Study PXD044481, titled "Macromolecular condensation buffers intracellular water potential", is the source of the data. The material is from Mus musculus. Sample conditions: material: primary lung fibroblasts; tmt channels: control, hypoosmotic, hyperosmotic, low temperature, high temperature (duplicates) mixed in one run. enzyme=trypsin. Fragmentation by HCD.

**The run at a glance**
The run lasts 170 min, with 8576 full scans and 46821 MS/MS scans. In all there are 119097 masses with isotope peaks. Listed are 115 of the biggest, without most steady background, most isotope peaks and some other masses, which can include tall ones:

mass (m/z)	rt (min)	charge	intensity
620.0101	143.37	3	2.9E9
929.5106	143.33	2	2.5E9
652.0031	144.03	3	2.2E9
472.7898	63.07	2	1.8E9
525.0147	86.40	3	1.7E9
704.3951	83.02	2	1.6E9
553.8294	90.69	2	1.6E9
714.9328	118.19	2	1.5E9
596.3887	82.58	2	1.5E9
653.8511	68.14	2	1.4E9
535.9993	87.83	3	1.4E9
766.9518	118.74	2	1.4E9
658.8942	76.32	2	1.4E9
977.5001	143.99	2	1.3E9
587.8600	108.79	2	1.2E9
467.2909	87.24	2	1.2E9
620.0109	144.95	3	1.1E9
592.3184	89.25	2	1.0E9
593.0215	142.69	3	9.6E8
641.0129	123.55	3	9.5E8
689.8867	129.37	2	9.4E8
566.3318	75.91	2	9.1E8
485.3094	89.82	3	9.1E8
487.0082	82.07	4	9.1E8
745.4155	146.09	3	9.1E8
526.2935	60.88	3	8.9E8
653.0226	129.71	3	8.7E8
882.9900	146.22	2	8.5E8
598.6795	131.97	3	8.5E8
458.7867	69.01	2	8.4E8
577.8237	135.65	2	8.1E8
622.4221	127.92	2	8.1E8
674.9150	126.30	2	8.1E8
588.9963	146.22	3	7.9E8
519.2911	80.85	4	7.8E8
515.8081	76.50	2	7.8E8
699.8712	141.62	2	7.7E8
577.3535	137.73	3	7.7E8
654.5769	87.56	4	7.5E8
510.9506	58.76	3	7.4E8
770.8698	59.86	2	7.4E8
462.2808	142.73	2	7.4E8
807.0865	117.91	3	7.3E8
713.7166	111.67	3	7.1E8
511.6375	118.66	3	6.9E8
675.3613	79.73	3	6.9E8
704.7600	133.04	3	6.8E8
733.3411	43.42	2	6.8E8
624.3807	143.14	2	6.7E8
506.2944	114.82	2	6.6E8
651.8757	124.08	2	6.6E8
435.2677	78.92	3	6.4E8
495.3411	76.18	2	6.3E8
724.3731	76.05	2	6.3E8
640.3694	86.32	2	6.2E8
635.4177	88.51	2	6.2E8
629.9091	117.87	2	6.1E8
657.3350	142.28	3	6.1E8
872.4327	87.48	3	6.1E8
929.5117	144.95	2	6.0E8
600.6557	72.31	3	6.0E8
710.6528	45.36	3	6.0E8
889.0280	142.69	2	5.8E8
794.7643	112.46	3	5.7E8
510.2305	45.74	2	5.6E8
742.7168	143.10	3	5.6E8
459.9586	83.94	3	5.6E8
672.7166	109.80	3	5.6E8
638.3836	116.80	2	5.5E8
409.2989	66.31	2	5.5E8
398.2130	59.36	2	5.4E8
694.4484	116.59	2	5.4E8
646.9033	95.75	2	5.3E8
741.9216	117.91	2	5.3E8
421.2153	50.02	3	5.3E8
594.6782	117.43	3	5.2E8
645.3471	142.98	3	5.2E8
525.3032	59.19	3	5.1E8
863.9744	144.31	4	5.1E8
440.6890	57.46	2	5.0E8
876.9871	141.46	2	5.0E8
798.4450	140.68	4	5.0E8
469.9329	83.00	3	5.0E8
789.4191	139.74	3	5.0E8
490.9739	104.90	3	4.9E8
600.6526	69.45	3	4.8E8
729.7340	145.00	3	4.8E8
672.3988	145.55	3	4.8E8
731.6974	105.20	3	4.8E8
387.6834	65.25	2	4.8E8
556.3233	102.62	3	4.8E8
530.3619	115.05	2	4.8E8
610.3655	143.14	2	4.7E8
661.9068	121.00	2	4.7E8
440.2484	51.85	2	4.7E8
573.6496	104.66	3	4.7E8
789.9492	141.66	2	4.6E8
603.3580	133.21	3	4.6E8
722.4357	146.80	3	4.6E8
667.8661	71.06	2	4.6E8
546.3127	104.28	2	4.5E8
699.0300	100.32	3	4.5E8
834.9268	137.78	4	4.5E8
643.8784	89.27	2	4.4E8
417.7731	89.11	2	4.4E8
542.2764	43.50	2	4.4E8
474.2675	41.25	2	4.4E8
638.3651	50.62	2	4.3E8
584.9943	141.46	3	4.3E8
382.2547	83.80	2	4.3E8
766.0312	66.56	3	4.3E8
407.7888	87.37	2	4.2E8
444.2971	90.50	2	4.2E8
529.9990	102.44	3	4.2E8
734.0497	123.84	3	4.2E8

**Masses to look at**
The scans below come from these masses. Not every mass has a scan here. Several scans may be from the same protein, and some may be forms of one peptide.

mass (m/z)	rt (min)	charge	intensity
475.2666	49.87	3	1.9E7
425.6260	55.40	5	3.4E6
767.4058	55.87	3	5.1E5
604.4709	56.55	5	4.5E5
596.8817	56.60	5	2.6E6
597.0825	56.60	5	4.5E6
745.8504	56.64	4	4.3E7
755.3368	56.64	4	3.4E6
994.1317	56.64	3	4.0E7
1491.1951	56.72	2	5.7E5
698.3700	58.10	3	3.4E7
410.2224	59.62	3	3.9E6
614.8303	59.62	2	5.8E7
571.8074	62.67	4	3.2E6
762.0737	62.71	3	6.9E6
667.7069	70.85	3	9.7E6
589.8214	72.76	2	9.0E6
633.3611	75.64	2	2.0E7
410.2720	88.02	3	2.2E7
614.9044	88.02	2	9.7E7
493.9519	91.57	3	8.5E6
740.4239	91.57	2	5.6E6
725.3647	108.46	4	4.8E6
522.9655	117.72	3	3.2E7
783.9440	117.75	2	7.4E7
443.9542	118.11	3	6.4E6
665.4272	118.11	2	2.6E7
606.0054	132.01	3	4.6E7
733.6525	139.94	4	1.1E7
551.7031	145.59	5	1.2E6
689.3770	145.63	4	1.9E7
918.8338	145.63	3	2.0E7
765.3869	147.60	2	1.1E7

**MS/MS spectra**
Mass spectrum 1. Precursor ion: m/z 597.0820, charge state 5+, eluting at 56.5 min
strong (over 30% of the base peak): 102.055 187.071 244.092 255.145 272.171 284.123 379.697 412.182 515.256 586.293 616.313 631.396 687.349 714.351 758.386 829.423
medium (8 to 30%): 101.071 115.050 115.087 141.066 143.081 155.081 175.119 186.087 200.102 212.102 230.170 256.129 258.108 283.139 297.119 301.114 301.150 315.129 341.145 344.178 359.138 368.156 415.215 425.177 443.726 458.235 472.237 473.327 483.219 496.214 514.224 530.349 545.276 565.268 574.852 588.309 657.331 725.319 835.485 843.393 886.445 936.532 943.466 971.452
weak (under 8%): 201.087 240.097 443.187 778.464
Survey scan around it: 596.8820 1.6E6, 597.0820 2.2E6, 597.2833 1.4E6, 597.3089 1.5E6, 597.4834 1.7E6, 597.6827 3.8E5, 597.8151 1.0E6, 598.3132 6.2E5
Top candidate: [TMT6plex]-DEAAAAAGGEGAAAPGEQAGGAGAEGAAGGEPR at M+1, 98%
Protein: Myristoylated alanine-rich C-kinase substrate (Marcks, P26645)
Ion assignments:
| m/z | ion |
|---|---|
| 687.35 | b5 |
| 272.17 | y2 |
| 515.26 | y5 |
| 758.39 | b6 |
| 616.31 | b4 |
| 586.29 | y6 |
| 714.35 | y8 |
| 829.42 | b7 |
| 284.12 | int(PGE) |
| 187.07 | int(GE) |
| 255.15 | y2-NH3 |
| 412.18 | int(PGEQ) |
| 102.06 | imm. E |
| 244.09 | int(GGE) |
| 155.08 | int(PG) |
| 175.12 | y1 |
| 200.10 | int(QA) |
| 843.39 | y9 |
| 101.07 | imm. Q |
| 545.28 | b3 |
| 458.24 | y4 |
| 886.45 | b8 |
| 186.09 | int(AGG) |
| 258.11 | int(EQ) |
| 301.11 | int(GGEG) |
| 315.13 | int(GEQ) |
| 483.22 | int(PGEQA) |
| 657.33 | y7 |
| 971.45 | y11 |
| 143.08 | int(AA) |
| 115.09 | int(AA-CO) |
| 297.12 | int(GEQ-H2O) |
| 341.15 | int(GGEP) |
| 115.05 | int(GG) |
| 943.47 | b9 |
| 230.17 | tag ion |
| 201.09 | int(EA) |
| 240.10 | int(EQ-H2O) |

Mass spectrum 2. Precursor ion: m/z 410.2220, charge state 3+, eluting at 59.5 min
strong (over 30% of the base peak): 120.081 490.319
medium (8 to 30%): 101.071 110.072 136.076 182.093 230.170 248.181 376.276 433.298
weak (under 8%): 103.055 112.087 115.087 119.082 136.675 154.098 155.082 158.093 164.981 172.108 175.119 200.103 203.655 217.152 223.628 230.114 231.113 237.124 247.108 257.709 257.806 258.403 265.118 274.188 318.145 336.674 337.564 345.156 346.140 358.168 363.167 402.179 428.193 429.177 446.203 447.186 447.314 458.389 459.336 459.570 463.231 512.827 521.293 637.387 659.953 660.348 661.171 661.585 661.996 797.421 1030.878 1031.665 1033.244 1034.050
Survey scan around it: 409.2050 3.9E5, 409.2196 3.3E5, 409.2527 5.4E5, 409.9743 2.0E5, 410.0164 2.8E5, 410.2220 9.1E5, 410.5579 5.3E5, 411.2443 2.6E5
Top candidate: QAYTQFGGK[TMT6plex], 99%
Protein: Proteasome subunit alpha type-4 (Psma4, Q9R1P0)
Ion assignments:
| m/z | ion |
|---|---|
| 120.08 | imm. F |
| 490.32 | y3 |
| 136.08 | imm. Y |
| 230.17 | tag ion |
| 376.28 | y1 |
| 433.30 | y2 |
| 182.09 | b2-H2O |
| 101.07 | a1 |
| 363.17 | b3 |
| 200.10 | b2 |
| 172.11 | a2 |
| 637.39 | y4 |
| 217.15 | y2 2+ |
| 345.16 | b3-H2O |
| 446.20 | b4-H2O |
| 247.11 | int(YT-H2O) |
| 447.19 | b4-NH3 |
| 346.14 | b3-NH3 |
| 265.12 | int(YT) |
| 230.11 | int(TQ) |
| 237.12 | int(YT-CO) |

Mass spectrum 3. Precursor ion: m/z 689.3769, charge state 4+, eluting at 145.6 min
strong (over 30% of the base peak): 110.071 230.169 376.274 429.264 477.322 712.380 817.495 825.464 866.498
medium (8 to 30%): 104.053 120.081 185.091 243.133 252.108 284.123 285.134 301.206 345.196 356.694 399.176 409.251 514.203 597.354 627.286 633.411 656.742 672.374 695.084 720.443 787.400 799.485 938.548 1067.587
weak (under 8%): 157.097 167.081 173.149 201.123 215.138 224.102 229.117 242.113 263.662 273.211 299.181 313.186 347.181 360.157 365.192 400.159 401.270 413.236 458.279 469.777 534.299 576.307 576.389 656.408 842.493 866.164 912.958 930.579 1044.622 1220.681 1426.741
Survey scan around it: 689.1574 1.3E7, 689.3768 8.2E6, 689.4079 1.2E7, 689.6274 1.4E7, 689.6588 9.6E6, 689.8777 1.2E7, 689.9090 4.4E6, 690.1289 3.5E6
Top candidate: [TMT6plex]-AQPADLLEMLDFHNLPSGVTK[TMT6plex], 99%
Protein: Collagen alpha-1(V) chain (Col5a1, O88207)
Ion assignments:
| m/z | ion |
|---|---|
| 712.38 | b5 |
| 429.26 | b2 |
| 477.32 | y2 |
| 230.17 | tag ion |
| 110.07 | imm. H |
| 817.50 | y6 |
| 376.27 | y1 |
| 825.46 | b6 |
| 284.12 | int(PAD) |
| 720.44 | y5 |
| 252.11 | int(HN) |
| 633.41 | y4 |
| 301.21 | b1 |
| 285.13 | int(FH) |
| 243.13 | int(LE) |
| 399.18 | int(FHN) |
| 1067.59 | b8 |
| 120.08 | imm. F |
| 514.20 | int(DFHN) |
| 938.55 | b7 |
| 104.05 | imm. M |
| 597.35 | b4 |
| 409.25 | y6 2+ |
| 799.49 | y6-H2O |
| 185.09 | int(PS) |
| 413.24 | int(ADLL) |
| 157.10 | int(GV) |
| 912.96 | b14 2+ |
| 242.11 | int(PSG) |
| 930.58 | y7 |
| 576.39 | y3 |
| 224.10 | int(PSG-H2O) |
| 1044.62 | y8 |
| 400.16 | int(DFH) |
| 401.27 | a2 |
| 201.12 | int(VT) |
| 1426.74 | b11 |
| 365.19 | int(HNL) |
| 273.21 | a1 |
| 360.16 | int(MLD) |
| 215.14 | int(LE-CO) |
| 229.12 | int(DL) |
| 167.08 | int(PS-H2O) |

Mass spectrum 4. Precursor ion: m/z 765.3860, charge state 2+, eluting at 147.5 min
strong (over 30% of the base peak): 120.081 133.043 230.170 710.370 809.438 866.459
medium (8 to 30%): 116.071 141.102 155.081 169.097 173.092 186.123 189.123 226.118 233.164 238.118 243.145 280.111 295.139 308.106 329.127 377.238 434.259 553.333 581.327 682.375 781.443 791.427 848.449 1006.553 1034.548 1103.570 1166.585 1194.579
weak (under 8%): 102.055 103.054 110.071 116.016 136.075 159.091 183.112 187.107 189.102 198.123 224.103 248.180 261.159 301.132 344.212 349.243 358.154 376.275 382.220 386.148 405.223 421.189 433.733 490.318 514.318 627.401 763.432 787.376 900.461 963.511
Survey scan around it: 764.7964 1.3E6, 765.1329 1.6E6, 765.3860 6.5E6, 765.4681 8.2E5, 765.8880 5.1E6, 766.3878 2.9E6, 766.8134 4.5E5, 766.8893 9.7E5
Top candidate: [TMT6plex]-FGFEVGPAC[Carbamidomethyl]FLG, 99%
Protein: Collagen alpha-1(V) chain (Col5a1, O88207) (or a close relative)
Ion assignments:
| m/z | ion |
|---|---|
| 120.08 | imm. F |
| 710.37 | b4 |
| 866.46 | b6 |
| 809.44 | b5 |
| 230.17 | tag ion |
| 133.04 | imm. C(cam) |
| 280.11 | int(C[Carbamidomethyl]F-CO) |
| 581.33 | b3 |
| 1034.55 | b8 |
| 682.38 | a4 |
| 848.45 | b6-H2O |
| 233.16 | int(FL-CO) |
| 155.08 | int(GP) |
| 781.44 | a5 |
| 1006.55 | a8 |
| 226.12 | int(GPA) |
| 189.12 | y2 |
| 791.43 | b5-H2O |
| 169.10 | int(PA) |
| 553.33 | a3 |
| 329.13 | int(PAC[Carbamidomethyl]) |
| 434.26 | b2 |
| 1166.59 | a9 |
| 377.24 | b1 |
| 308.11 | int(C[Carbamidomethyl]F) |
| 1194.58 | b9 |
| 141.10 | int(PA-CO) |
| 261.16 | int(FL) |
| 963.51 | b7 |
| 421.19 | int(C[Carbamidomethyl]FL) |
| 349.24 | a1 |
| 102.06 | imm. E |
| 386.15 | int(GPAC[Carbamidomethyl]) |

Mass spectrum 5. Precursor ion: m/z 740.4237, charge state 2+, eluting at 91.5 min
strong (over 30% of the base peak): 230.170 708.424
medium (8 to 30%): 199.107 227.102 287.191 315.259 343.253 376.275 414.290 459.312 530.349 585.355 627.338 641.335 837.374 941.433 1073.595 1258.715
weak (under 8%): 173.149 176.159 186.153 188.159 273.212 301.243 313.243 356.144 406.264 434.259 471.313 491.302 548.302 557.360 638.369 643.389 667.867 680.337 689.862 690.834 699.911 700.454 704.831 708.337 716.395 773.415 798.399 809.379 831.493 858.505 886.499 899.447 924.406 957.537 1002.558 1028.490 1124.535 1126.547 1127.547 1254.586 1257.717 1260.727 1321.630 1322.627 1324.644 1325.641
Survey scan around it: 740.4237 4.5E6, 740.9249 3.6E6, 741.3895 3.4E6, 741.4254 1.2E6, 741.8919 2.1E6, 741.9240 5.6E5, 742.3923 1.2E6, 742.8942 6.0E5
Top candidate: [TMT6plex]-IAGNMGLAM[Oxidation]K[TMT6plex], 99%
Protein: Sterol carrier protein 2 (Scp2, P32020)
Ion assignments:
| m/z | ion |
|---|---|
| 230.17 | tag ion |
| 708.42 | precursor-CH4SO 2+ |
| 376.28 | y1 |
| 343.25 | b1 |
| 315.26 | a1 |
| 1073.60 | y9-CH4SO |
| 459.31 | y2-CH4SO |
| 530.35 | y3-CH4SO |
| 414.29 | b2 |
| 585.36 | b4 |
| 700.45 | y5-CH4SO |
| 773.42 | b6 |
| 886.50 | b7 |
| 957.54 | b8 |
| 1002.56 | y8-CH4SO |
| 716.40 | b5 |
| 858.51 | a7 |
| 557.36 | a4 |
| 831.49 | y6-CH4SO |
| 471.31 | b3 |

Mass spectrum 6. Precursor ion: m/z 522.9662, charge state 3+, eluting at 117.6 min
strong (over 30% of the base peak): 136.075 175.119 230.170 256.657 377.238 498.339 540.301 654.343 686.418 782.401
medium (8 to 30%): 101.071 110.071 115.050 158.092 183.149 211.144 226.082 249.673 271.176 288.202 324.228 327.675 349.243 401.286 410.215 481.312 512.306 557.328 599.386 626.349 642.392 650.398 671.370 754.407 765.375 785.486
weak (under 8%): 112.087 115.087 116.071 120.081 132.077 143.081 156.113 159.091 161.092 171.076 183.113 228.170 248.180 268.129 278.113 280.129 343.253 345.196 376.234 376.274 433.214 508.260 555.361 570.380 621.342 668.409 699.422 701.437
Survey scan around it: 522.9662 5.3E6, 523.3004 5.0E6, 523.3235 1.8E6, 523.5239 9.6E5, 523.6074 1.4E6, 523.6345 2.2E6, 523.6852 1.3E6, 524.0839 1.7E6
Top candidate: [TMT6plex]-FYNQVSTPLLR, 99%
Protein: Inter-alpha-trypsin inhibitor heavy chain H2 (Itih2, Q61703)
Ion assignments:
| m/z | ion |
|---|---|
| 377.24 | b1 |
| 686.42 | y6 |
| 540.30 | b2 |
| 136.08 | imm. Y |
| 654.34 | b3 |
| 175.12 | y1 |
| 498.34 | y4 |
| 782.40 | b4 |
| 230.17 | tag ion |
| 101.07 | imm. Q |
| 211.14 | int(PL) |
| 754.41 | a4 |
| 481.31 | y4-NH3 |
| 349.24 | a1 |
| 183.15 | int(PL-CO) |
| 785.49 | y7 |
| 599.39 | y5 |
| 249.67 | y4 2+ |
| 271.18 | y2-NH3 |
| 512.31 | a2 |
| 626.35 | a3 |
| 401.29 | y3 |
| 765.38 | b4-NH3 |
| 288.20 | y2 |
| 158.09 | y1-NH3 |
| 324.23 | int(PLL) |
| 278.11 | int(YN) |
| 668.41 | y6-H2O |
| 120.08 | imm. F |
| 112.09 | imm. R-NH3 |

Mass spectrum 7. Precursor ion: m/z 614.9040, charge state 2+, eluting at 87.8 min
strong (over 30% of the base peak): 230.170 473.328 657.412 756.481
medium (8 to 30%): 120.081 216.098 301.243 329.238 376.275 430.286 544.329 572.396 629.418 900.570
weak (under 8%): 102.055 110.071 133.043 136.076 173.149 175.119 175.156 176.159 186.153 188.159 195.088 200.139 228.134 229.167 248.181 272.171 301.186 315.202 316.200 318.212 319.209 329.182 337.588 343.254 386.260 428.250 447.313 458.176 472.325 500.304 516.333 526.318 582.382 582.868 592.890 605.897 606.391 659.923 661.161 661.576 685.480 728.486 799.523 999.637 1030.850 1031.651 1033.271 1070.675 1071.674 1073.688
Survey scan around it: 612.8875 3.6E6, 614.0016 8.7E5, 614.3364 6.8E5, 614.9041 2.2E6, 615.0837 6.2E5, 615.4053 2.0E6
Top candidate: [TMT6plex]-VTNIVPK[TMT6plex], 99%
Protein: Dolichyl-diphosphooligosaccharide--protein glycosyltransferase subunit STT3B (Stt3b, Q3TDQ1)
Ion assignments:
| m/z | ion |
|---|---|
| 473.33 | y2 |
| 230.17 | tag ion |
| 657.41 | b4 |
| 756.48 | b5 |
| 544.33 | b3 |
| 329.24 | b1 |
| 301.24 | a1 |
| 376.28 | y1 |
| 629.42 | a4 |
| 572.40 | y3 |
| 216.10 | int(TN) |
| 430.29 | b2 |
| 900.57 | y6 |
| 329.18 | int(TNI) |
| 606.39 | precursor-NH3 2+ |
| 516.33 | a3 |
| 728.49 | a5 |
| 799.52 | y5 |
| 685.48 | y4 |
| 526.32 | b3-H2O |
| 428.25 | int(TNIV) |
| 605.90 | precursor-H2O 2+ |
| 228.13 | int(NI) |
| 200.14 | int(NI-CO) |

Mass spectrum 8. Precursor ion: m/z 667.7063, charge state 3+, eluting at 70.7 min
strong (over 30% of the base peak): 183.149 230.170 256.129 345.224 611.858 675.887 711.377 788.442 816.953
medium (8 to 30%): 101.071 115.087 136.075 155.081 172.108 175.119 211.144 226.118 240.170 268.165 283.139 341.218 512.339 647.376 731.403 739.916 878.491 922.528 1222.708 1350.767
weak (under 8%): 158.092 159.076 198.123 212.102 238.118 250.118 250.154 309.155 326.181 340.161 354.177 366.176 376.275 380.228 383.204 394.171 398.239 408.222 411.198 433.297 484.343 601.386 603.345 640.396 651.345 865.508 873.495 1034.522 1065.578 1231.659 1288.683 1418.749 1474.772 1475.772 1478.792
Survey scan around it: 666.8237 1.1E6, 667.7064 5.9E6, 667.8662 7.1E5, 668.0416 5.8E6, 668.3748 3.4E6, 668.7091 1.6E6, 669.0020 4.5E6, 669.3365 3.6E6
Top candidate: TGPIGPQGAPGK[TMT6plex]PGPDGLR, 99%
Protein: Collagen alpha-1(V) chain (Col5a1, O88207)
Ion assignments:
| m/z | ion |
|---|---|
| 183.15 | int(PI-CO) |
| 611.86 | y10 2+ |
| 345.22 | y3 |
| 816.95 | y15 2+ |
| 711.38 | y7 |
| 788.44 | y14 2+ |
| 675.89 | y12 2+ |
| 230.17 | tag ion |
| 256.13 | b3 |
| 1222.71 | y10 |
| 155.08 | int(GP) |
| 175.12 | y1 |
| 226.12 | int(PQ) |
| 283.14 | int(GPQ) |
| 512.34 | int(PGK[TMT6plex]) |
| 731.40 | y13-NH3 2+ |
| 647.38 | y11 2+ |
| 101.07 | imm. Q |
| 739.92 | y13 2+ |
| 1350.77 | y12 |
| 268.17 | int(GPI) |
| 211.14 | int(PI) |
| 159.08 | b2 |
| 354.18 | int(PQGA) |
| 238.12 | b3-H2O |
| 408.22 | b5-H2O |
| 873.50 | y16 2+ |
| 198.12 | int(PQ-CO) |
| 651.35 | b7 |
| 158.09 | y1-NH3 |
| 603.35 | y10-NH3 2+ |
| 340.16 | int(GPQG) |

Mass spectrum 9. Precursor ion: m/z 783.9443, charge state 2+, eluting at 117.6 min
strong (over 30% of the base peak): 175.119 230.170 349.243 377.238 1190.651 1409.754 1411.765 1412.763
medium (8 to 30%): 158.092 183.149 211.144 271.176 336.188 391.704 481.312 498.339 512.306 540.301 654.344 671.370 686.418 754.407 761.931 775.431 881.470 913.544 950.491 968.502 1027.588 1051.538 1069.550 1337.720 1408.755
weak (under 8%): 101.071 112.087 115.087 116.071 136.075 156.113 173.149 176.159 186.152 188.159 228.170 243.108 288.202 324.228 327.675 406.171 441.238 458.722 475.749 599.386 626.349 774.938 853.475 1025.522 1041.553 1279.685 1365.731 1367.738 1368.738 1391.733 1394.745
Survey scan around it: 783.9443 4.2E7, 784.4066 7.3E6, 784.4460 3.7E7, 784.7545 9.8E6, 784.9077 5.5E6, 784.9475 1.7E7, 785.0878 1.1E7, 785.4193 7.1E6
Same neutral mass as scan 6, in a different charge state and at about the same time. Shared peaks include scan 6's b1, b2, b3, y1, y2, y4, y5 and y6.
Top candidate: [TMT6plex]-FYNQVSTPLLR, 99%
Protein: Inter-alpha-trypsin inhibitor heavy chain H2 (Itih2, Q61703)
Ion assignments:
| m/z | ion |
|---|---|
| 230.17 | tag ion |
| 175.12 | y1 |
| 377.24 | b1 |
| 1190.65 | y10 |
| 349.24 | a1 |
| 654.34 | b3 |
| 481.31 | y4-NH3 |
| 498.34 | y4 |
| 540.30 | b2 |
| 881.47 | b5 |
| 1027.59 | y9 |
| 211.14 | int(PL) |
| 968.50 | b6 |
| 1069.55 | b7 |
| 271.18 | y2-NH3 |
| 686.42 | y6 |
| 1051.54 | b7-H2O |
| 183.15 | int(PL-CO) |
| 158.09 | y1-NH3 |
| 775.43 | precursor-NH3 2+ |
| 512.31 | a2 |
| 913.54 | y8 |
| 950.49 | b6-H2O |
| 324.23 | int(PLL) |
| 243.11 | int(NQ) |
| 136.08 | imm. Y |
| 853.48 | a5 |
| 599.39 | y5 |
| 112.09 | imm. R-NH3 |
| 288.20 | y2 |
| 406.17 | int(YNQ) |
| 1279.69 | b9 |
| 1041.55 | a7 |
| 101.07 | imm. Q |
| 774.94 | precursor-H2O 2+ |
| 626.35 | a3 |

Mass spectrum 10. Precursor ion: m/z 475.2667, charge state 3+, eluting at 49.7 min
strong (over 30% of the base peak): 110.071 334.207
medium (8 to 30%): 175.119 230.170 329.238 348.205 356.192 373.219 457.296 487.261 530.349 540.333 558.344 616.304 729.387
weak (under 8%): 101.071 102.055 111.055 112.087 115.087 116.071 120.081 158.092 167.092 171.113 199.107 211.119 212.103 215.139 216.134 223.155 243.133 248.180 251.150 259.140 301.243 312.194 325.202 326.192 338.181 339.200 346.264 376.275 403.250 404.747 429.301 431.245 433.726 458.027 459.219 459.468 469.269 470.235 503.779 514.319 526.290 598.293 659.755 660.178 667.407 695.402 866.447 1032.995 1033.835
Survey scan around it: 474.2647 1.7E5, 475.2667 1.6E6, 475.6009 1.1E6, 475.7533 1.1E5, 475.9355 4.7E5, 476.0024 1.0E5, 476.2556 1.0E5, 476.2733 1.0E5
Top candidate: [TMT6plex]-VQTHLENPTR, 99%
Protein: Transcription factor E3 (Tfe3, Q64092)
Ion assignments:
| m/z | ion |
|---|---|
| 110.07 | imm. H |
| 558.34 | b3 |
| 457.30 | b2 |
| 616.30 | y5 |
| 729.39 | y6 |
| 175.12 | y1 |
| 487.26 | y4 |
| 329.24 | b1 |
| 356.19 | y3-NH3 |
| 373.22 | y3 |
| 348.21 | b4 2+ |
| 230.17 | tag ion |
| 540.33 | b3-H2O |
| 530.35 | a3 |
| 695.40 | b4 |
| 470.24 | y4-NH3 |
| 598.29 | y5-H2O |
| 301.24 | a1 |
| 158.09 | y1-NH3 |
| 469.27 | b6 2+ |
| 199.11 | int(PT) |
| 171.11 | int(PT-CO) |
| 667.41 | a4 |
| 112.09 | imm. R-NH3 |
| 404.75 | b5 2+ |
| 866.45 | y7 |
| 223.16 | int(HL-CO) |
| 433.73 | y7 2+ |
| 339.20 | b4-H2O 2+ |
| 101.07 | imm. Q |
| 251.15 | int(HL) |
| 259.14 | y2-NH3 |
| 526.29 | b7 2+ |
| 212.10 | int(NP) |
| 429.30 | a2 |
| 102.06 | imm. E |
| 243.13 | int(LE) |
| 215.14 | int(LE-CO) |

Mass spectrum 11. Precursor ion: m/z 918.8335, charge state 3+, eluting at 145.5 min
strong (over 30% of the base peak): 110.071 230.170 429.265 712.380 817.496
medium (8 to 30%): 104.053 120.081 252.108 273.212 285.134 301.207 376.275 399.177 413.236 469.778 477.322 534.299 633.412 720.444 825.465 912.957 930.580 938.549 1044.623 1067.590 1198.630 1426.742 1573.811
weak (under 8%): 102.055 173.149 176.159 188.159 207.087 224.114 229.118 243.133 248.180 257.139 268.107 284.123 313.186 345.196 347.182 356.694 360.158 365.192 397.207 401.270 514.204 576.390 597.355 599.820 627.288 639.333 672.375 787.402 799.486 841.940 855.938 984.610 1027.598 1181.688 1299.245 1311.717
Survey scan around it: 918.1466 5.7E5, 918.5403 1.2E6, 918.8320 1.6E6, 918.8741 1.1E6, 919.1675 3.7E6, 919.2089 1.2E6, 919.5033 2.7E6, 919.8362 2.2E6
The same neutral mass as scan 3, at another charge and at about the same time. Shared peaks include scan 3's y1, y2, y3, y4, y5, y6, y7 and y8.
Top candidate: [TMT6plex]-AQPADLLEMLDFHNLPSGVTK[TMT6plex], 99%
Protein: Collagen alpha-1(V) chain (Col5a1, O88207)
Ion assignments:
| m/z | ion |
|---|---|
| 817.50 | y6 |
| 110.07 | imm. H |
| 230.17 | tag ion |
| 712.38 | b5 |
| 429.27 | b2 |
| 825.47 | b6 |
| 376.28 | y1 |
| 477.32 | y2 |
| 1067.59 | b8 |
| 252.11 | int(HN) |
| 1426.74 | b11 |
| 301.21 | b1 |
| 120.08 | imm. F |
| 930.58 | y7 |
| 938.55 | b7 |
| 285.13 | int(FH) |
| 720.44 | y5 |
| 633.41 | y4 |
| 1044.62 | y8 |
| 399.18 | int(FHN) |
| 1198.63 | b9 |
| 413.24 | int(ADLL) |
| 912.96 | b14 2+ |
| 1573.81 | b12 |
| 104.05 | imm. M |
| 273.21 | a1 |
| 401.27 | a2 |
| 360.16 | int(MLD) |
| 284.12 | int(PAD) |
| 257.14 | int(FH-CO) |
| 243.13 | int(LE) |
| 597.36 | b4 |
| 799.49 | y6-H2O |
| 1311.72 | b10 |
| 576.39 | y3 |
| 514.20 | int(DFHN) |
| 855.94 | b13 2+ |
| 365.19 | int(HNL) |
| 397.21 | int(PADL) |
| 1181.69 | y9 |
| 229.12 | int(DL) |
| 639.33 | int(PADLLE) |
| 102.06 | imm. E |
| 1027.60 | y8-NH3 |
| 224.11 | int(HN-CO) |

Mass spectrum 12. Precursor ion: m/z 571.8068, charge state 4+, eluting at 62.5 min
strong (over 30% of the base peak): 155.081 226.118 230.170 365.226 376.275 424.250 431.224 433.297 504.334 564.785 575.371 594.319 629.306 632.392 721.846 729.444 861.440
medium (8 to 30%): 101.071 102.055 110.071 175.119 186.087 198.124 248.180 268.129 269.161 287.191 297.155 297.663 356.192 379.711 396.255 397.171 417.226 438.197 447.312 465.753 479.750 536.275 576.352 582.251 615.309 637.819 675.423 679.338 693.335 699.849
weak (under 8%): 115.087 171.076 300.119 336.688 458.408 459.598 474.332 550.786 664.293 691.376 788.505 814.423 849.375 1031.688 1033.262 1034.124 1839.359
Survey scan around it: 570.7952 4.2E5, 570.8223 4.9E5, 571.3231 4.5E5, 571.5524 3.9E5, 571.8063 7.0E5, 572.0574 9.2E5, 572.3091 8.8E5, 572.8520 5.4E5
Top candidate: [TMT6plex]-GHP[Oxidation]GPP[Oxidation]GPP[Oxidation]GEQGLPGAAGK[TMT6plex], 70%
Protein: Collagen alpha-1(V) chain (Col5a1, O88207) (or a close relative), if the peptide is right
Ion assignments:
| m/z | ion |
|---|---|
| 424.25 | b2 |
| 433.30 | y2 |
| 155.08 | int(GP) |
| 729.44 | y6 |
| 632.39 | y5 |
| 431.22 | b7 2+ |
| 504.33 | y3 |
| 226.12 | int(PGA) |
| 365.23 | y6 2+ |
| 230.17 | tag ion |
| 721.85 | b13 2+ |
| 594.32 | b4 |
| 629.31 | b11 2+ |
| 376.28 | y1 |
| 575.37 | y4 |
| 564.79 | b10 2+ |
| 861.44 | b7 |
| 693.34 | b12 2+ |
| 101.07 | imm. Q |
| 396.26 | a2 |
| 110.07 | imm. H |
| 297.66 | b4 2+ |
| 287.19 | b1 |
| 397.17 | int(PP[Oxidation]GE) |
| 297.16 | int(PGAA) |
| 102.06 | imm. E |
| 582.25 | int(PP[Oxidation]GEQG) |
| 479.75 | b8 2+ |
| 438.20 | int(P[Oxidation]GPP[Oxidation]G) |
| 186.09 | int(QG) |
| 268.13 | int(P[Oxidation]GP) |
| 536.28 | b9 2+ |
| 171.08 | int(P[Oxidation]G) |
| 300.12 | int(P[Oxidation]GE) |
| 691.38 | b5 |

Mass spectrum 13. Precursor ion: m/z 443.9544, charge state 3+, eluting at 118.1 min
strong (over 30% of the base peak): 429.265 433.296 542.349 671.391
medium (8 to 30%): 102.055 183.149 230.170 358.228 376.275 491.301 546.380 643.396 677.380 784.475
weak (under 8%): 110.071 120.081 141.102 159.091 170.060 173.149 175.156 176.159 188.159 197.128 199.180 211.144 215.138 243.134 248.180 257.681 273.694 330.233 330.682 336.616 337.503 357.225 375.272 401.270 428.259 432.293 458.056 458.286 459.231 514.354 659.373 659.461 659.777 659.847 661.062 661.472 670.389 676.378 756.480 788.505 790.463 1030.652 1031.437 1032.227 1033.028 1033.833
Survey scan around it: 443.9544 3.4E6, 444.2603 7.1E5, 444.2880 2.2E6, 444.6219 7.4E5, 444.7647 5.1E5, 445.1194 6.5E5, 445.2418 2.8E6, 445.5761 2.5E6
Top candidate: [TMT6plex]-QALELLGK[TMT6plex], 99%
Protein: Phosphatidylinositol 3-kinase catalytic subunit type 3 (Pik3c3, Q6PF93)
Ion assignments:
| m/z | ion |
|---|---|
| 433.30 | y2 |
| 671.39 | b4 |
| 429.27 | b2 |
| 542.35 | b3 |
| 376.28 | y1 |
| 546.38 | y3 |
| 230.17 | tag ion |
| 358.23 | b1 |
| 784.48 | b5 |
| 643.40 | a4 |
| 102.06 | imm. E |
| 514.35 | a3 |
| 401.27 | a2 |
| 659.46 | y4 |
| 330.23 | y4 2+ |
| 756.48 | a5 |
| 215.14 | int(LE-CO) |
| 243.13 | int(LE) |
| 788.51 | y5 |
| 273.69 | y3 2+ |

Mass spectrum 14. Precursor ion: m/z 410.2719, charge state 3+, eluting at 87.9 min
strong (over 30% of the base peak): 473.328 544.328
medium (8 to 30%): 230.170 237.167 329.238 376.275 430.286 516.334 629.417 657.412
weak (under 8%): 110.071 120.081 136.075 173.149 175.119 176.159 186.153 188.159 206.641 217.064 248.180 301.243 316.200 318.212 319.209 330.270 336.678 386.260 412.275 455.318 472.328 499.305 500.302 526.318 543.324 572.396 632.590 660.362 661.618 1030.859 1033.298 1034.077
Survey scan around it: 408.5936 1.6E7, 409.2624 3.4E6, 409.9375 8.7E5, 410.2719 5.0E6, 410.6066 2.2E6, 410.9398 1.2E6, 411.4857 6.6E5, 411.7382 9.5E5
Same neutral mass as scan 7, at another charge and at about the same time. Shared peaks include scan 7's b1, b2, b3, b4, y1, y2 and y3.
Top candidate: [TMT6plex]-VTNIVPK[TMT6plex], 98%
Protein: Dolichyl-diphosphooligosaccharide--protein glycosyltransferase subunit STT3B (Stt3b, Q3TDQ1)
Ion assignments:
| m/z | ion |
|---|---|
| 544.33 | b3 |
| 473.33 | y2 |
| 230.17 | tag ion |
| 657.41 | b4 |
| 376.28 | y1 |
| 629.42 | a4 |
| 430.29 | b2 |
| 516.33 | a3 |
| 329.24 | b1 |
| 237.17 | y2 2+ |
| 526.32 | b3-H2O |
| 301.24 | a1 |
| 412.28 | b2-H2O |
| 455.32 | y2-H2O |
| 572.40 | y3 |

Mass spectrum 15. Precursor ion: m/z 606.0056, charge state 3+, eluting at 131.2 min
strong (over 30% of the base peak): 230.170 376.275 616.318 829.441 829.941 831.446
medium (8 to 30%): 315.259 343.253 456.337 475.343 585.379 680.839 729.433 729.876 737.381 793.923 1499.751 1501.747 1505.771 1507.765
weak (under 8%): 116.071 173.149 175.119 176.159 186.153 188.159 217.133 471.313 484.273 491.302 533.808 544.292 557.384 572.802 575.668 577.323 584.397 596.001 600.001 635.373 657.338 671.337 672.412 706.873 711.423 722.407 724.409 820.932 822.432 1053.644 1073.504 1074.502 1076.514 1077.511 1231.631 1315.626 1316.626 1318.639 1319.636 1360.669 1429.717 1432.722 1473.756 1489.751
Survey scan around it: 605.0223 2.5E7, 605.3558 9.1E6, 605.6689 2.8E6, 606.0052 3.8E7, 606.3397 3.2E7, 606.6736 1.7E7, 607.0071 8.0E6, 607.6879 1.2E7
Top candidate: no confident match

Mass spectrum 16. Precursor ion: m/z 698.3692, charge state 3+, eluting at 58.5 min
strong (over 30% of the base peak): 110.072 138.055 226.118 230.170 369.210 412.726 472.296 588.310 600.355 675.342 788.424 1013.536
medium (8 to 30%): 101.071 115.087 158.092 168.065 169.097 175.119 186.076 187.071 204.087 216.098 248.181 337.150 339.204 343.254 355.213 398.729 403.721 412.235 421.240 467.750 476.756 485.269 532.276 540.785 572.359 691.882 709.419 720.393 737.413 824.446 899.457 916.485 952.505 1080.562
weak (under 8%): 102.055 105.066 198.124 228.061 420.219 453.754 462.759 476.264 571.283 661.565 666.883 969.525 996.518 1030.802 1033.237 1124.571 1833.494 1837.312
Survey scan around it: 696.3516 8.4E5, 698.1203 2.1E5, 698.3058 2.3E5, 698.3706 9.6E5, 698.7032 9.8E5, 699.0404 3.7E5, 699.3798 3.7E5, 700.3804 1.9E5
Top candidate: [TMT6plex]-LEQHSQQPQLSPATSGR, 99%
Protein: Torsin-1A-interacting protein 1 (Tor1aip1, Q921T2)
Ion assignments:
| m/z | ion |
|---|---|
| 110.07 | imm. H |
| 1013.54 | y10 |
| 600.36 | b3 |
| 588.31 | y6 |
| 675.34 | y7 |
| 412.73 | b5 2+ |
| 226.12 | int(QP) |
| 472.30 | b2 |
| 369.21 | b4 2+ |
| 230.17 | tag ion |
| 788.42 | y8 |
| 467.75 | b6-H2O 2+ |
| 403.72 | b5-H2O 2+ |
| 476.76 | b6 2+ |
| 737.41 | b4 |
| 175.12 | y1 |
| 540.79 | b7 2+ |
| 101.07 | imm. Q |
| 216.10 | int(SQ) |
| 916.49 | y9 |
| 824.45 | b5 |
| 709.42 | a4 |
| 532.28 | b7-NH3 2+ |
| 572.36 | a3 |
| 952.51 | b6 |
| 899.46 | y9-NH3 |
| 720.39 | b4-NH3 |
| 1080.56 | b7 |
| 158.09 | y1-NH3 |
| 343.25 | b1 |
| 169.10 | int(PA) |
| 339.20 | int(PQL) |
| 420.22 | y4 |
| 1124.57 | y11-NH3 |
| 198.12 | int(QP-CO) |
| 571.28 | y6-NH3 |
| 102.06 | imm. E |
| 996.52 | y10-NH3 |

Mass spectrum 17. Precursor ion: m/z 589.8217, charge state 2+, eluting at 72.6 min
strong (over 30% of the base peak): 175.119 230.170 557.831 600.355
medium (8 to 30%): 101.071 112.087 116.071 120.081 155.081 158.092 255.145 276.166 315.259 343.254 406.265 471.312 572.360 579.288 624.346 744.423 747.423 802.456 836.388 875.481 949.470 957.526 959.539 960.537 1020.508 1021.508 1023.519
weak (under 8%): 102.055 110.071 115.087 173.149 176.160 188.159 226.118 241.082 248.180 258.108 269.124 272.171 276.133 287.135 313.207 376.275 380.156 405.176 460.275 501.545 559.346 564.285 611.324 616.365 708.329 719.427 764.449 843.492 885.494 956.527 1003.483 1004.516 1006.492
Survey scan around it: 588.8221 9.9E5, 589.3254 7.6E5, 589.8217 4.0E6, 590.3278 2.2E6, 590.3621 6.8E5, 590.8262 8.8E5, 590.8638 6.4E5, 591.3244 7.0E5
Top candidate: [TMT6plex]-LQEFQER, 99%
Protein: Rho guanine nucleotide exchange factor 18 (Arhgef18, Q6P9R4)
Ion assignments:
| m/z | ion |
|---|---|
| 230.17 | tag ion |
| 175.12 | y1 |
| 600.36 | b3 |
| 120.08 | imm. F |
| 747.42 | b4 |
| 158.09 | y1-NH3 |
| 343.25 | b1 |
| 471.31 | b2 |
| 579.29 | y4 |
| 836.39 | y6 |
| 101.07 | imm. Q |
| 875.48 | b5 |
| 112.09 | imm. R-NH3 |
| 572.36 | a3 |
| 315.26 | a1 |
| 719.43 | a4 |
| 102.06 | imm. E |
| 1004.52 | b6 |
| 405.18 | int(QEF) |
| 287.14 | y2-NH3 |
| 708.33 | y5 |

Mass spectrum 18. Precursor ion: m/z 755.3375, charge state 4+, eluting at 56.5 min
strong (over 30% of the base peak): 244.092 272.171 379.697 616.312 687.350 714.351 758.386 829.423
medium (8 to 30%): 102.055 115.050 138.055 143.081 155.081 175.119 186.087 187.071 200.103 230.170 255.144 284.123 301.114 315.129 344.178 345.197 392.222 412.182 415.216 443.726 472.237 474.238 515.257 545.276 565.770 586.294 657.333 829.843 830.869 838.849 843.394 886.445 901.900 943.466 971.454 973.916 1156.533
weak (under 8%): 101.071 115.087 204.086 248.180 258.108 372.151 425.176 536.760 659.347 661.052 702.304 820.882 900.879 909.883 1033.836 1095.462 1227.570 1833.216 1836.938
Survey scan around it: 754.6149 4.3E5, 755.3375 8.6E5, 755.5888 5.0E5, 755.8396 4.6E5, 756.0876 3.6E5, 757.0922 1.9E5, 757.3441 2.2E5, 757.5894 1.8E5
Top candidate: [TMT6plex]-DEAAAAAGGEGAAAPGEQAGGAGAEGAAGGEPR plus a calcium ion in place of two protons (+37.947 Da), site not determined, 90%
Protein: Myristoylated alanine-rich C-kinase substrate (Marcks, P26645)
Ion assignments:
| m/z | ion |
|---|---|
| 272.17 | y2 |
| 687.35 | b5 |
| 758.39 | b6 |
| 616.31 | b4 |
| 829.42 | b7 |
| 714.35 | y8 |
| 244.09 | int(GGE) |
| 187.07 | int(GE) |
| 515.26 | y5 |
| 102.06 | imm. E |
| 255.14 | y2-NH3 |
| 886.45 | b8 |
| 545.28 | b3 |
| 586.29 | y6 |
| 838.85 | y19 2+ |
| 971.45 | y11 |
| 200.10 | int(QA) |
| 284.12 | int(GEP) |
| 175.12 | y1 |
| 155.08 | int(PG) |
| 843.39 | y9 |
| 301.11 | int(GGEG) |
| 1156.53 | y14 |
| 230.17 | tag ion |
| 943.47 | b9 |
| 315.13 | int(AGGE) |
| 829.84 | y19-H2O 2+ |
| 973.92 | y23 2+ |
| 345.20 | b1 |
| 474.24 | b2 |
| 115.05 | int(GG) |
| 657.33 | y7 |
| 143.08 | int(AA) |
| 186.09 | int(AGG) |
| 115.09 | int(AA-CO) |
| 101.07 | imm. Q |
| 1095.46 | y26 2+ |
| 900.88 | y21-H2O 2+ |
| 258.11 | int(EGA) |
| 1227.57 | y15 |
| 909.88 | y21 2+ |

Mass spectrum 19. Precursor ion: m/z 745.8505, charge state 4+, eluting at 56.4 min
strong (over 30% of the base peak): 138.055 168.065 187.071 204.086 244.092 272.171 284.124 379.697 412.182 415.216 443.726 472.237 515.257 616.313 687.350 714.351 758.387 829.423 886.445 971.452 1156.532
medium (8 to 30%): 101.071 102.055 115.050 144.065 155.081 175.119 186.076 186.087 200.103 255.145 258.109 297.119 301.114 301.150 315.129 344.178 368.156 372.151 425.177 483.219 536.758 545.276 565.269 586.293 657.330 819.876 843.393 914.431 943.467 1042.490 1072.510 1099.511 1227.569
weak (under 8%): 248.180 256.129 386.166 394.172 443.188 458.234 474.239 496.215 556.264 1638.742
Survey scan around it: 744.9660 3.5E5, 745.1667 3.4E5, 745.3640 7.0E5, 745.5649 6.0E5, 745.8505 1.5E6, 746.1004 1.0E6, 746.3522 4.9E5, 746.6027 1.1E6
Relative to scan 18, the neutral mass is about 37.95 Da lighter. Recurring here: that scan's y5, y6, y7, y8, y9, y11, y14 and y15. Moved by the same mass, divided by the ion's charge: scan 18's y19 2+ to 819.88.
Top candidate: [TMT6plex]-DEAAAAAGGEGAAAPGEQAGGAGAEGAAGGEPR, 99%
Protein: Myristoylated alanine-rich C-kinase substrate (Marcks, P26645)
Ion assignments:
| m/z | ion |
|---|---|
| 272.17 | y2 |
| 687.35 | b5 |
| 758.39 | b6 |
| 829.42 | b7 |
| 714.35 | y8 |
| 244.09 | int(GGE) |
| 616.31 | b4 |
| 1156.53 | y14 |
| 187.07 | int(GE) |
| 284.12 | int(PGE) |
| 971.45 | y11 |
| 412.18 | int(PGEQ) |
| 886.45 | b8 |
| 515.26 | y5 |
| 586.29 | y6 |
| 843.39 | y9 |
| 155.08 | int(PG) |
| 1227.57 | y15 |
| 255.15 | y2-NH3 |
| 301.11 | int(GGEG) |
| 315.13 | int(GEQ) |
| 200.10 | int(QA) |
| 819.88 | y19 2+ |
| 102.06 | imm. E |
| 483.22 | int(PGEQA) |
| 943.47 | b9 |
| 1099.51 | y13 |
| 186.09 | int(AGG) |
| 175.12 | y1 |
| 545.28 | b3 |
| 115.05 | int(GG) |
| 914.43 | y10 |
| 657.33 | y7 |
| 297.12 | int(GEQ-H2O) |
| 101.07 | imm. Q |
| 1072.51 | b10 |
| 258.11 | int(EQ) |
| 1042.49 | y12 |
| 386.17 | int(GEQA) |
| 474.24 | b2 |
| 1638.74 | y19 |
| 458.23 | y4 |

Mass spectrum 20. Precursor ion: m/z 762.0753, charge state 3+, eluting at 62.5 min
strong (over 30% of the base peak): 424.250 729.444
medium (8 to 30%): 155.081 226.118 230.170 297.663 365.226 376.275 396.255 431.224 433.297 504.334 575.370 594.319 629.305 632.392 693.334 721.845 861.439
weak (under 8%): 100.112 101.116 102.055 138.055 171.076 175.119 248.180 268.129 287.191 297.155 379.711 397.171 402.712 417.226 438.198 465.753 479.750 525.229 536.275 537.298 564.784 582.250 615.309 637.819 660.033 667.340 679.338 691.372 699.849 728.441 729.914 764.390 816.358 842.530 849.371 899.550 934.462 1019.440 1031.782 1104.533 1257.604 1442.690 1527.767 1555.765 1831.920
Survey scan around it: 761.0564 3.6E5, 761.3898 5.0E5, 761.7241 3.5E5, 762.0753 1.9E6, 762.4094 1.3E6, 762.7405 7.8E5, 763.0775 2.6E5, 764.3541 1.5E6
Top candidate: [TMT6plex]-GHP[Oxidation]GPP[Oxidation]GPP[Oxidation]GEQGLPGAAGK[TMT6plex], 90%
Protein: Collagen alpha-1(V) chain (Col5a1, O88207) (or a close relative)
Ion assignments:
| m/z | ion |
|---|---|
| 729.44 | y6 |
| 424.25 | b2 |
| 721.85 | b13 2+ |
| 433.30 | y2 |
| 594.32 | b4 |
| 632.39 | y5 |
| 504.33 | y3 |
| 230.17 | tag ion |
| 431.22 | b7 2+ |
| 365.23 | y6 2+ |
| 693.33 | b12 2+ |
| 629.31 | b11 2+ |
| 861.44 | b7 |
| 396.26 | a2 |
| 155.08 | int(GP) |
| 575.37 | y4 |
| 226.12 | int(PGA) |
| 376.28 | y1 |
| 297.66 | b4 2+ |
| 287.19 | b1 |
| 564.78 | b10 2+ |
| 899.55 | y8 |
| 1527.77 | a14 |
| 268.13 | int(P[Oxidation]GP) |
| 397.17 | int(PP[Oxidation]GE) |
| 438.20 | int(P[Oxidation]GPP[Oxidation]G) |
| 582.25 | int(PP[Oxidation]GEQG) |
| 297.16 | int(PGAA) |
| 691.37 | b5 |
| 1257.60 | b11 |
| 1442.69 | b13 |
| 171.08 | int(P[Oxidation]G) |
| 479.75 | b8 2+ |
| 525.23 | int(PP[Oxidation]GEQ) |
| 102.06 | imm. E |
| 1555.77 | b14 |
| 537.30 | b3 |
| 842.53 | y7 |
| 402.71 | b6 2+ |
| 536.28 | b9 2+ |

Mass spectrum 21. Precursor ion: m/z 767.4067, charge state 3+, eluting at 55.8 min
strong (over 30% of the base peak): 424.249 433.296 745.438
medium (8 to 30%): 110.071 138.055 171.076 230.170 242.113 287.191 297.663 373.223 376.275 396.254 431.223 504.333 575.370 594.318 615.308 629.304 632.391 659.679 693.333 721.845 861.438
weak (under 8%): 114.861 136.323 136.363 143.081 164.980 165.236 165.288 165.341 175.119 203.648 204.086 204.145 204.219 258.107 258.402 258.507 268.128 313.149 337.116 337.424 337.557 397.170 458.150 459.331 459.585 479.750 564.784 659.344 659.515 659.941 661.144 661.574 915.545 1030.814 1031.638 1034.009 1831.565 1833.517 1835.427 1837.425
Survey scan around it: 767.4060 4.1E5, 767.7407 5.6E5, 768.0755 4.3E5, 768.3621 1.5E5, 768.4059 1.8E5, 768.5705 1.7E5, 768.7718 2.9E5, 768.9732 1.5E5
Compared with scan 20, this peptide measures about 15.99 Da heavier. Shared peaks include scan 20's b11 2+, b12 2+, b13 2+, y1, y2, y3, y4 and y5. Shifted by that mass, divided by the ion's charge: that scan's y6 to 745.44, y6 2+ to 373.22, y8 to 915.55.
Top candidate: [TMT6plex]-GHP[Oxidation]GPP[Oxidation]GPP[Oxidation]GEQGLP[Oxidation]GAAGK[TMT6plex], 70%
Protein: Collagen alpha-1(V) chain (Col5a1, O88207) (or a close relative), if the peptide is right
Ion assignments:
| m/z | ion |
|---|---|
| 745.44 | y6 |
| 424.25 | b2 |
| 433.30 | y2 |
| 594.32 | b4 |
| 230.17 | tag ion |
| 721.85 | b13 2+ |
| 504.33 | y3 |
| 171.08 | int(P[Oxidation]G) |
| 431.22 | b7 2+ |
| 632.39 | y5 |
| 373.22 | y6 2+ |
| 861.44 | b7 |
| 396.25 | a2 |
| 629.30 | b11 2+ |
| 376.28 | y1 |
| 575.37 | y4 |
| 693.33 | b12 2+ |
| 242.11 | int(P[Oxidation]GA) |
| 297.66 | b4 2+ |
| 287.19 | b1 |
| 110.07 | imm. H |
| 143.08 | int(AA) |
| 915.55 | y8 |
| 479.75 | b8 2+ |
| 313.15 | int(P[Oxidation]GAA) |
| 258.11 | int(EQ) |
| 564.78 | b10 2+ |
| 268.13 | int(P[Oxidation]GP) |
| 397.17 | int(PP[Oxidation]GE) |

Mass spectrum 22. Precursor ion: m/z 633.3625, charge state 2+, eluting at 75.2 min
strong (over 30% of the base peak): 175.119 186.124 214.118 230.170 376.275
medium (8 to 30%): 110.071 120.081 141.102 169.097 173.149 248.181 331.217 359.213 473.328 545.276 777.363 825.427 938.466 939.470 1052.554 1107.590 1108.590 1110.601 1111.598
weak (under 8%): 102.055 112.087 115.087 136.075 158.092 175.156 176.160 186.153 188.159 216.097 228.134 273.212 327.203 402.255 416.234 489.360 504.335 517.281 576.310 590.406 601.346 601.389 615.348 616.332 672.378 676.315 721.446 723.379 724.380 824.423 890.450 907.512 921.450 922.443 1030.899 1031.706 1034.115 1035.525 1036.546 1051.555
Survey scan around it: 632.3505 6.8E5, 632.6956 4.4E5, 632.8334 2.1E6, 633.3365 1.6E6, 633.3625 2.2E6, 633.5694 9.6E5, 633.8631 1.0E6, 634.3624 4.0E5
Top candidate: [TMT6plex]-EGEMTLK[TMT6plex], 99%
Protein: Proteasome subunit alpha type-4 (Psma4, Q9R1P0)
Ion assignments:
| m/z | ion |
|---|---|
| 230.17 | tag ion |
| 376.28 | y1 |
| 777.36 | b5 |
| 545.28 | b3 |
| 359.21 | b1 |
| 331.22 | a1 |
| 676.32 | b4 |
| 590.41 | y3 |
| 907.51 | y6 |
| 489.36 | y2 |
| 416.23 | b2 |
| 721.45 | y4 |
| 890.45 | b6 |
| 517.28 | a3 |
| 102.06 | imm. E |

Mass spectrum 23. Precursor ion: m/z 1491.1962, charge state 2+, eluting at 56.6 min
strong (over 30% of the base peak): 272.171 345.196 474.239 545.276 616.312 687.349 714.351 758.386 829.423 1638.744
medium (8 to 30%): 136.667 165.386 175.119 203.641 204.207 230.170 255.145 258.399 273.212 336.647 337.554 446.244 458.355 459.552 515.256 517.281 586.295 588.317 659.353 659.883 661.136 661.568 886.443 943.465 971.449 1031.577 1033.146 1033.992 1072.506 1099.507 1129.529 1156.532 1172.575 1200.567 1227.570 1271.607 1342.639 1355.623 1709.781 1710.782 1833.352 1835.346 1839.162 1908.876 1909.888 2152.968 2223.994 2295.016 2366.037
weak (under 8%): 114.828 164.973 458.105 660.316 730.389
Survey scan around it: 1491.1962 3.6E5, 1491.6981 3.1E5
Top candidate: [TMT6plex]-DEAAAAAGGEGAAAPGEQAGGAGAEGAAGGEPR at M+1, 99%
Protein: Myristoylated alanine-rich C-kinase substrate (Marcks, P26645)
Ion assignments:
| m/z | ion |
|---|---|
| 687.35 | b5 |
| 272.17 | y2 |
| 616.31 | b4 |
| 758.39 | b6 |
| 474.24 | b2 |
| 1638.74 | y19 |
| 545.28 | b3 |
| 345.20 | b1 |
| 829.42 | b7 |
| 714.35 | y8 |
| 230.17 | tag ion |
| 1342.64 | b14 |
| 255.15 | y2-NH3 |
| 1200.57 | b12 |
| 1271.61 | b13 |
| 1072.51 | b10 |
| 175.12 | y1 |
| 1129.53 | b11 |
| 446.24 | a2 |
| 886.44 | b8 |
| 1710.78 | y20 isotope |
| 588.32 | a4 |
| 1909.89 | y23 isotope |
| 943.47 | b9 |
| 515.26 | y5 |
| 1227.57 | y15 |
| 517.28 | a3 |
| 1709.78 | y20 |
| 971.45 | y11 |
| 1156.53 | y14 |
| 659.35 | a5 |
| 1172.58 | a12 |
| 1908.88 | y23 |
| 586.30 | y6 |
| 1355.62 | y16 |
| 1099.51 | y13 |
| 730.39 | a6 |

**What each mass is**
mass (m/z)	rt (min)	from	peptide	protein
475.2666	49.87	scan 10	[TMT6plex]-VQTHLENPTR	Tfe3
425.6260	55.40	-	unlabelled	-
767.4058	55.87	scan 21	[TMT6plex]-GHP[Oxidation]GPP[Oxidation]GPP[Oxidation]GEQGLP[Oxidation]GAAGK[TMT6plex] (uncertain)	Col5a1 (or a close relative), if the peptide is right
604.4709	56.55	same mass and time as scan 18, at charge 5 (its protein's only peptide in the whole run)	[TMT6plex]-DEAAAAAGGEGAAAPGEQAGGAGAEGAAGGEPR with a calcium ion in place of two protons (+37.947 Da); the site is not settled	Marcks (rests on one peptide)
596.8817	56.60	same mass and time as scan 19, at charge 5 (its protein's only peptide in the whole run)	[TMT6plex]-DEAAAAAGGEGAAAPGEQAGGAGAEGAAGGEPR	Marcks (rests on one peptide)
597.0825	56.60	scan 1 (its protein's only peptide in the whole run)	[TMT6plex]-DEAAAAAGGEGAAAPGEQAGGAGAEGAAGGEPR at M+1	Marcks (rests on one peptide)
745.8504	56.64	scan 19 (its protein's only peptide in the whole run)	[TMT6plex]-DEAAAAAGGEGAAAPGEQAGGAGAEGAAGGEPR	Marcks (rests on one peptide)
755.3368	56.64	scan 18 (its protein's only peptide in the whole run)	[TMT6plex]-DEAAAAAGGEGAAAPGEQAGGAGAEGAAGGEPR + a calcium ion in place of two protons (+37.947 Da) (site open)	Marcks (rests on one peptide)
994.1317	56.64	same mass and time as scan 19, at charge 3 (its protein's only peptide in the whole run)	[TMT6plex]-DEAAAAAGGEGAAAPGEQAGGAGAEGAAGGEPR	Marcks (rests on one peptide)
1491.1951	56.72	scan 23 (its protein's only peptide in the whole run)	[TMT6plex]-DEAAAAAGGEGAAAPGEQAGGAGAEGAAGGEPR at M+1	Marcks (rests on one peptide)
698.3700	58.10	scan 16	[TMT6plex]-LEQHSQQPQLSPATSGR	Tor1aip1
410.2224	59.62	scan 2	QAYTQFGGK[TMT6plex]	Psma4
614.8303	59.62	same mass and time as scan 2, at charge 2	QAYTQFGGK[TMT6plex]	Psma4
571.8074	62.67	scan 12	[TMT6plex]-GHP[Oxidation]GPP[Oxidation]GPP[Oxidation]GEQGLPGAAGK[TMT6plex] (uncertain)	Col5a1 (or a close relative), if the peptide is right
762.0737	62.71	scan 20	[TMT6plex]-GHP[Oxidation]GPP[Oxidation]GPP[Oxidation]GEQGLPGAAGK[TMT6plex]	Col5a1 (or a close relative)
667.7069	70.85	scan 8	TGPIGPQGAPGK[TMT6plex]PGPDGLR	Col5a1
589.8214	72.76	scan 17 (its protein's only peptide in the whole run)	[TMT6plex]-LQEFQER	Arhgef18 (rests on one peptide)
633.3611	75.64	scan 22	[TMT6plex]-EGEMTLK[TMT6plex]	Psma4
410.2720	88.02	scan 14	[TMT6plex]-VTNIVPK[TMT6plex]	Stt3b
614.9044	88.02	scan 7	[TMT6plex]-VTNIVPK[TMT6plex]	Stt3b
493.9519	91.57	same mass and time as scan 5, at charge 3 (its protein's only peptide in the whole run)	[TMT6plex]-IAGNMGLAM[Oxidation]K[TMT6plex]	Scp2 (rests on one peptide)
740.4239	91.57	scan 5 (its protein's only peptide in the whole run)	[TMT6plex]-IAGNMGLAM[Oxidation]K[TMT6plex]	Scp2 (rests on one peptide)
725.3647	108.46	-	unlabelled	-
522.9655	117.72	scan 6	[TMT6plex]-FYNQVSTPLLR	Itih2
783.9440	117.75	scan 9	[TMT6plex]-FYNQVSTPLLR	Itih2
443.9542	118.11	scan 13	[TMT6plex]-QALELLGK[TMT6plex]	Pik3c3
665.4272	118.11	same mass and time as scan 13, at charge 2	[TMT6plex]-QALELLGK[TMT6plex]	Pik3c3
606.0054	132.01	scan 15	unlabelled	-
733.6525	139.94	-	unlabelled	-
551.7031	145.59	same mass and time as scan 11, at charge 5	[TMT6plex]-AQPADLLEMLDFHNLPSGVTK[TMT6plex]	Col5a1
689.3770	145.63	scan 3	[TMT6plex]-AQPADLLEMLDFHNLPSGVTK[TMT6plex]	Col5a1
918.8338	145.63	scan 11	[TMT6plex]-AQPADLLEMLDFHNLPSGVTK[TMT6plex]	Col5a1
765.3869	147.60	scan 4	[TMT6plex]-FGFEVGPAC[Carbamidomethyl]FLG	Col5a1 (or a close relative)

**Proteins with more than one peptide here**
- Scans 2 and 22: 2 peptides of Proteasome subunit alpha type-4 (Psma4, Q9R1P0). These scans cover residues 119-127 and 181-187 of its 261 residues.
- Scans 3, 4, 8, 11 and 20: 4 peptides of Collagen alpha-1(V) chain (Col5a1, O88207). These scans cover residues 37-57, 1015-1034, 1422-1440 and 1827-1838 of its 1838 residues. 2 of the peptides could also come from a close relative. Scans 12 and 21 may belong here too.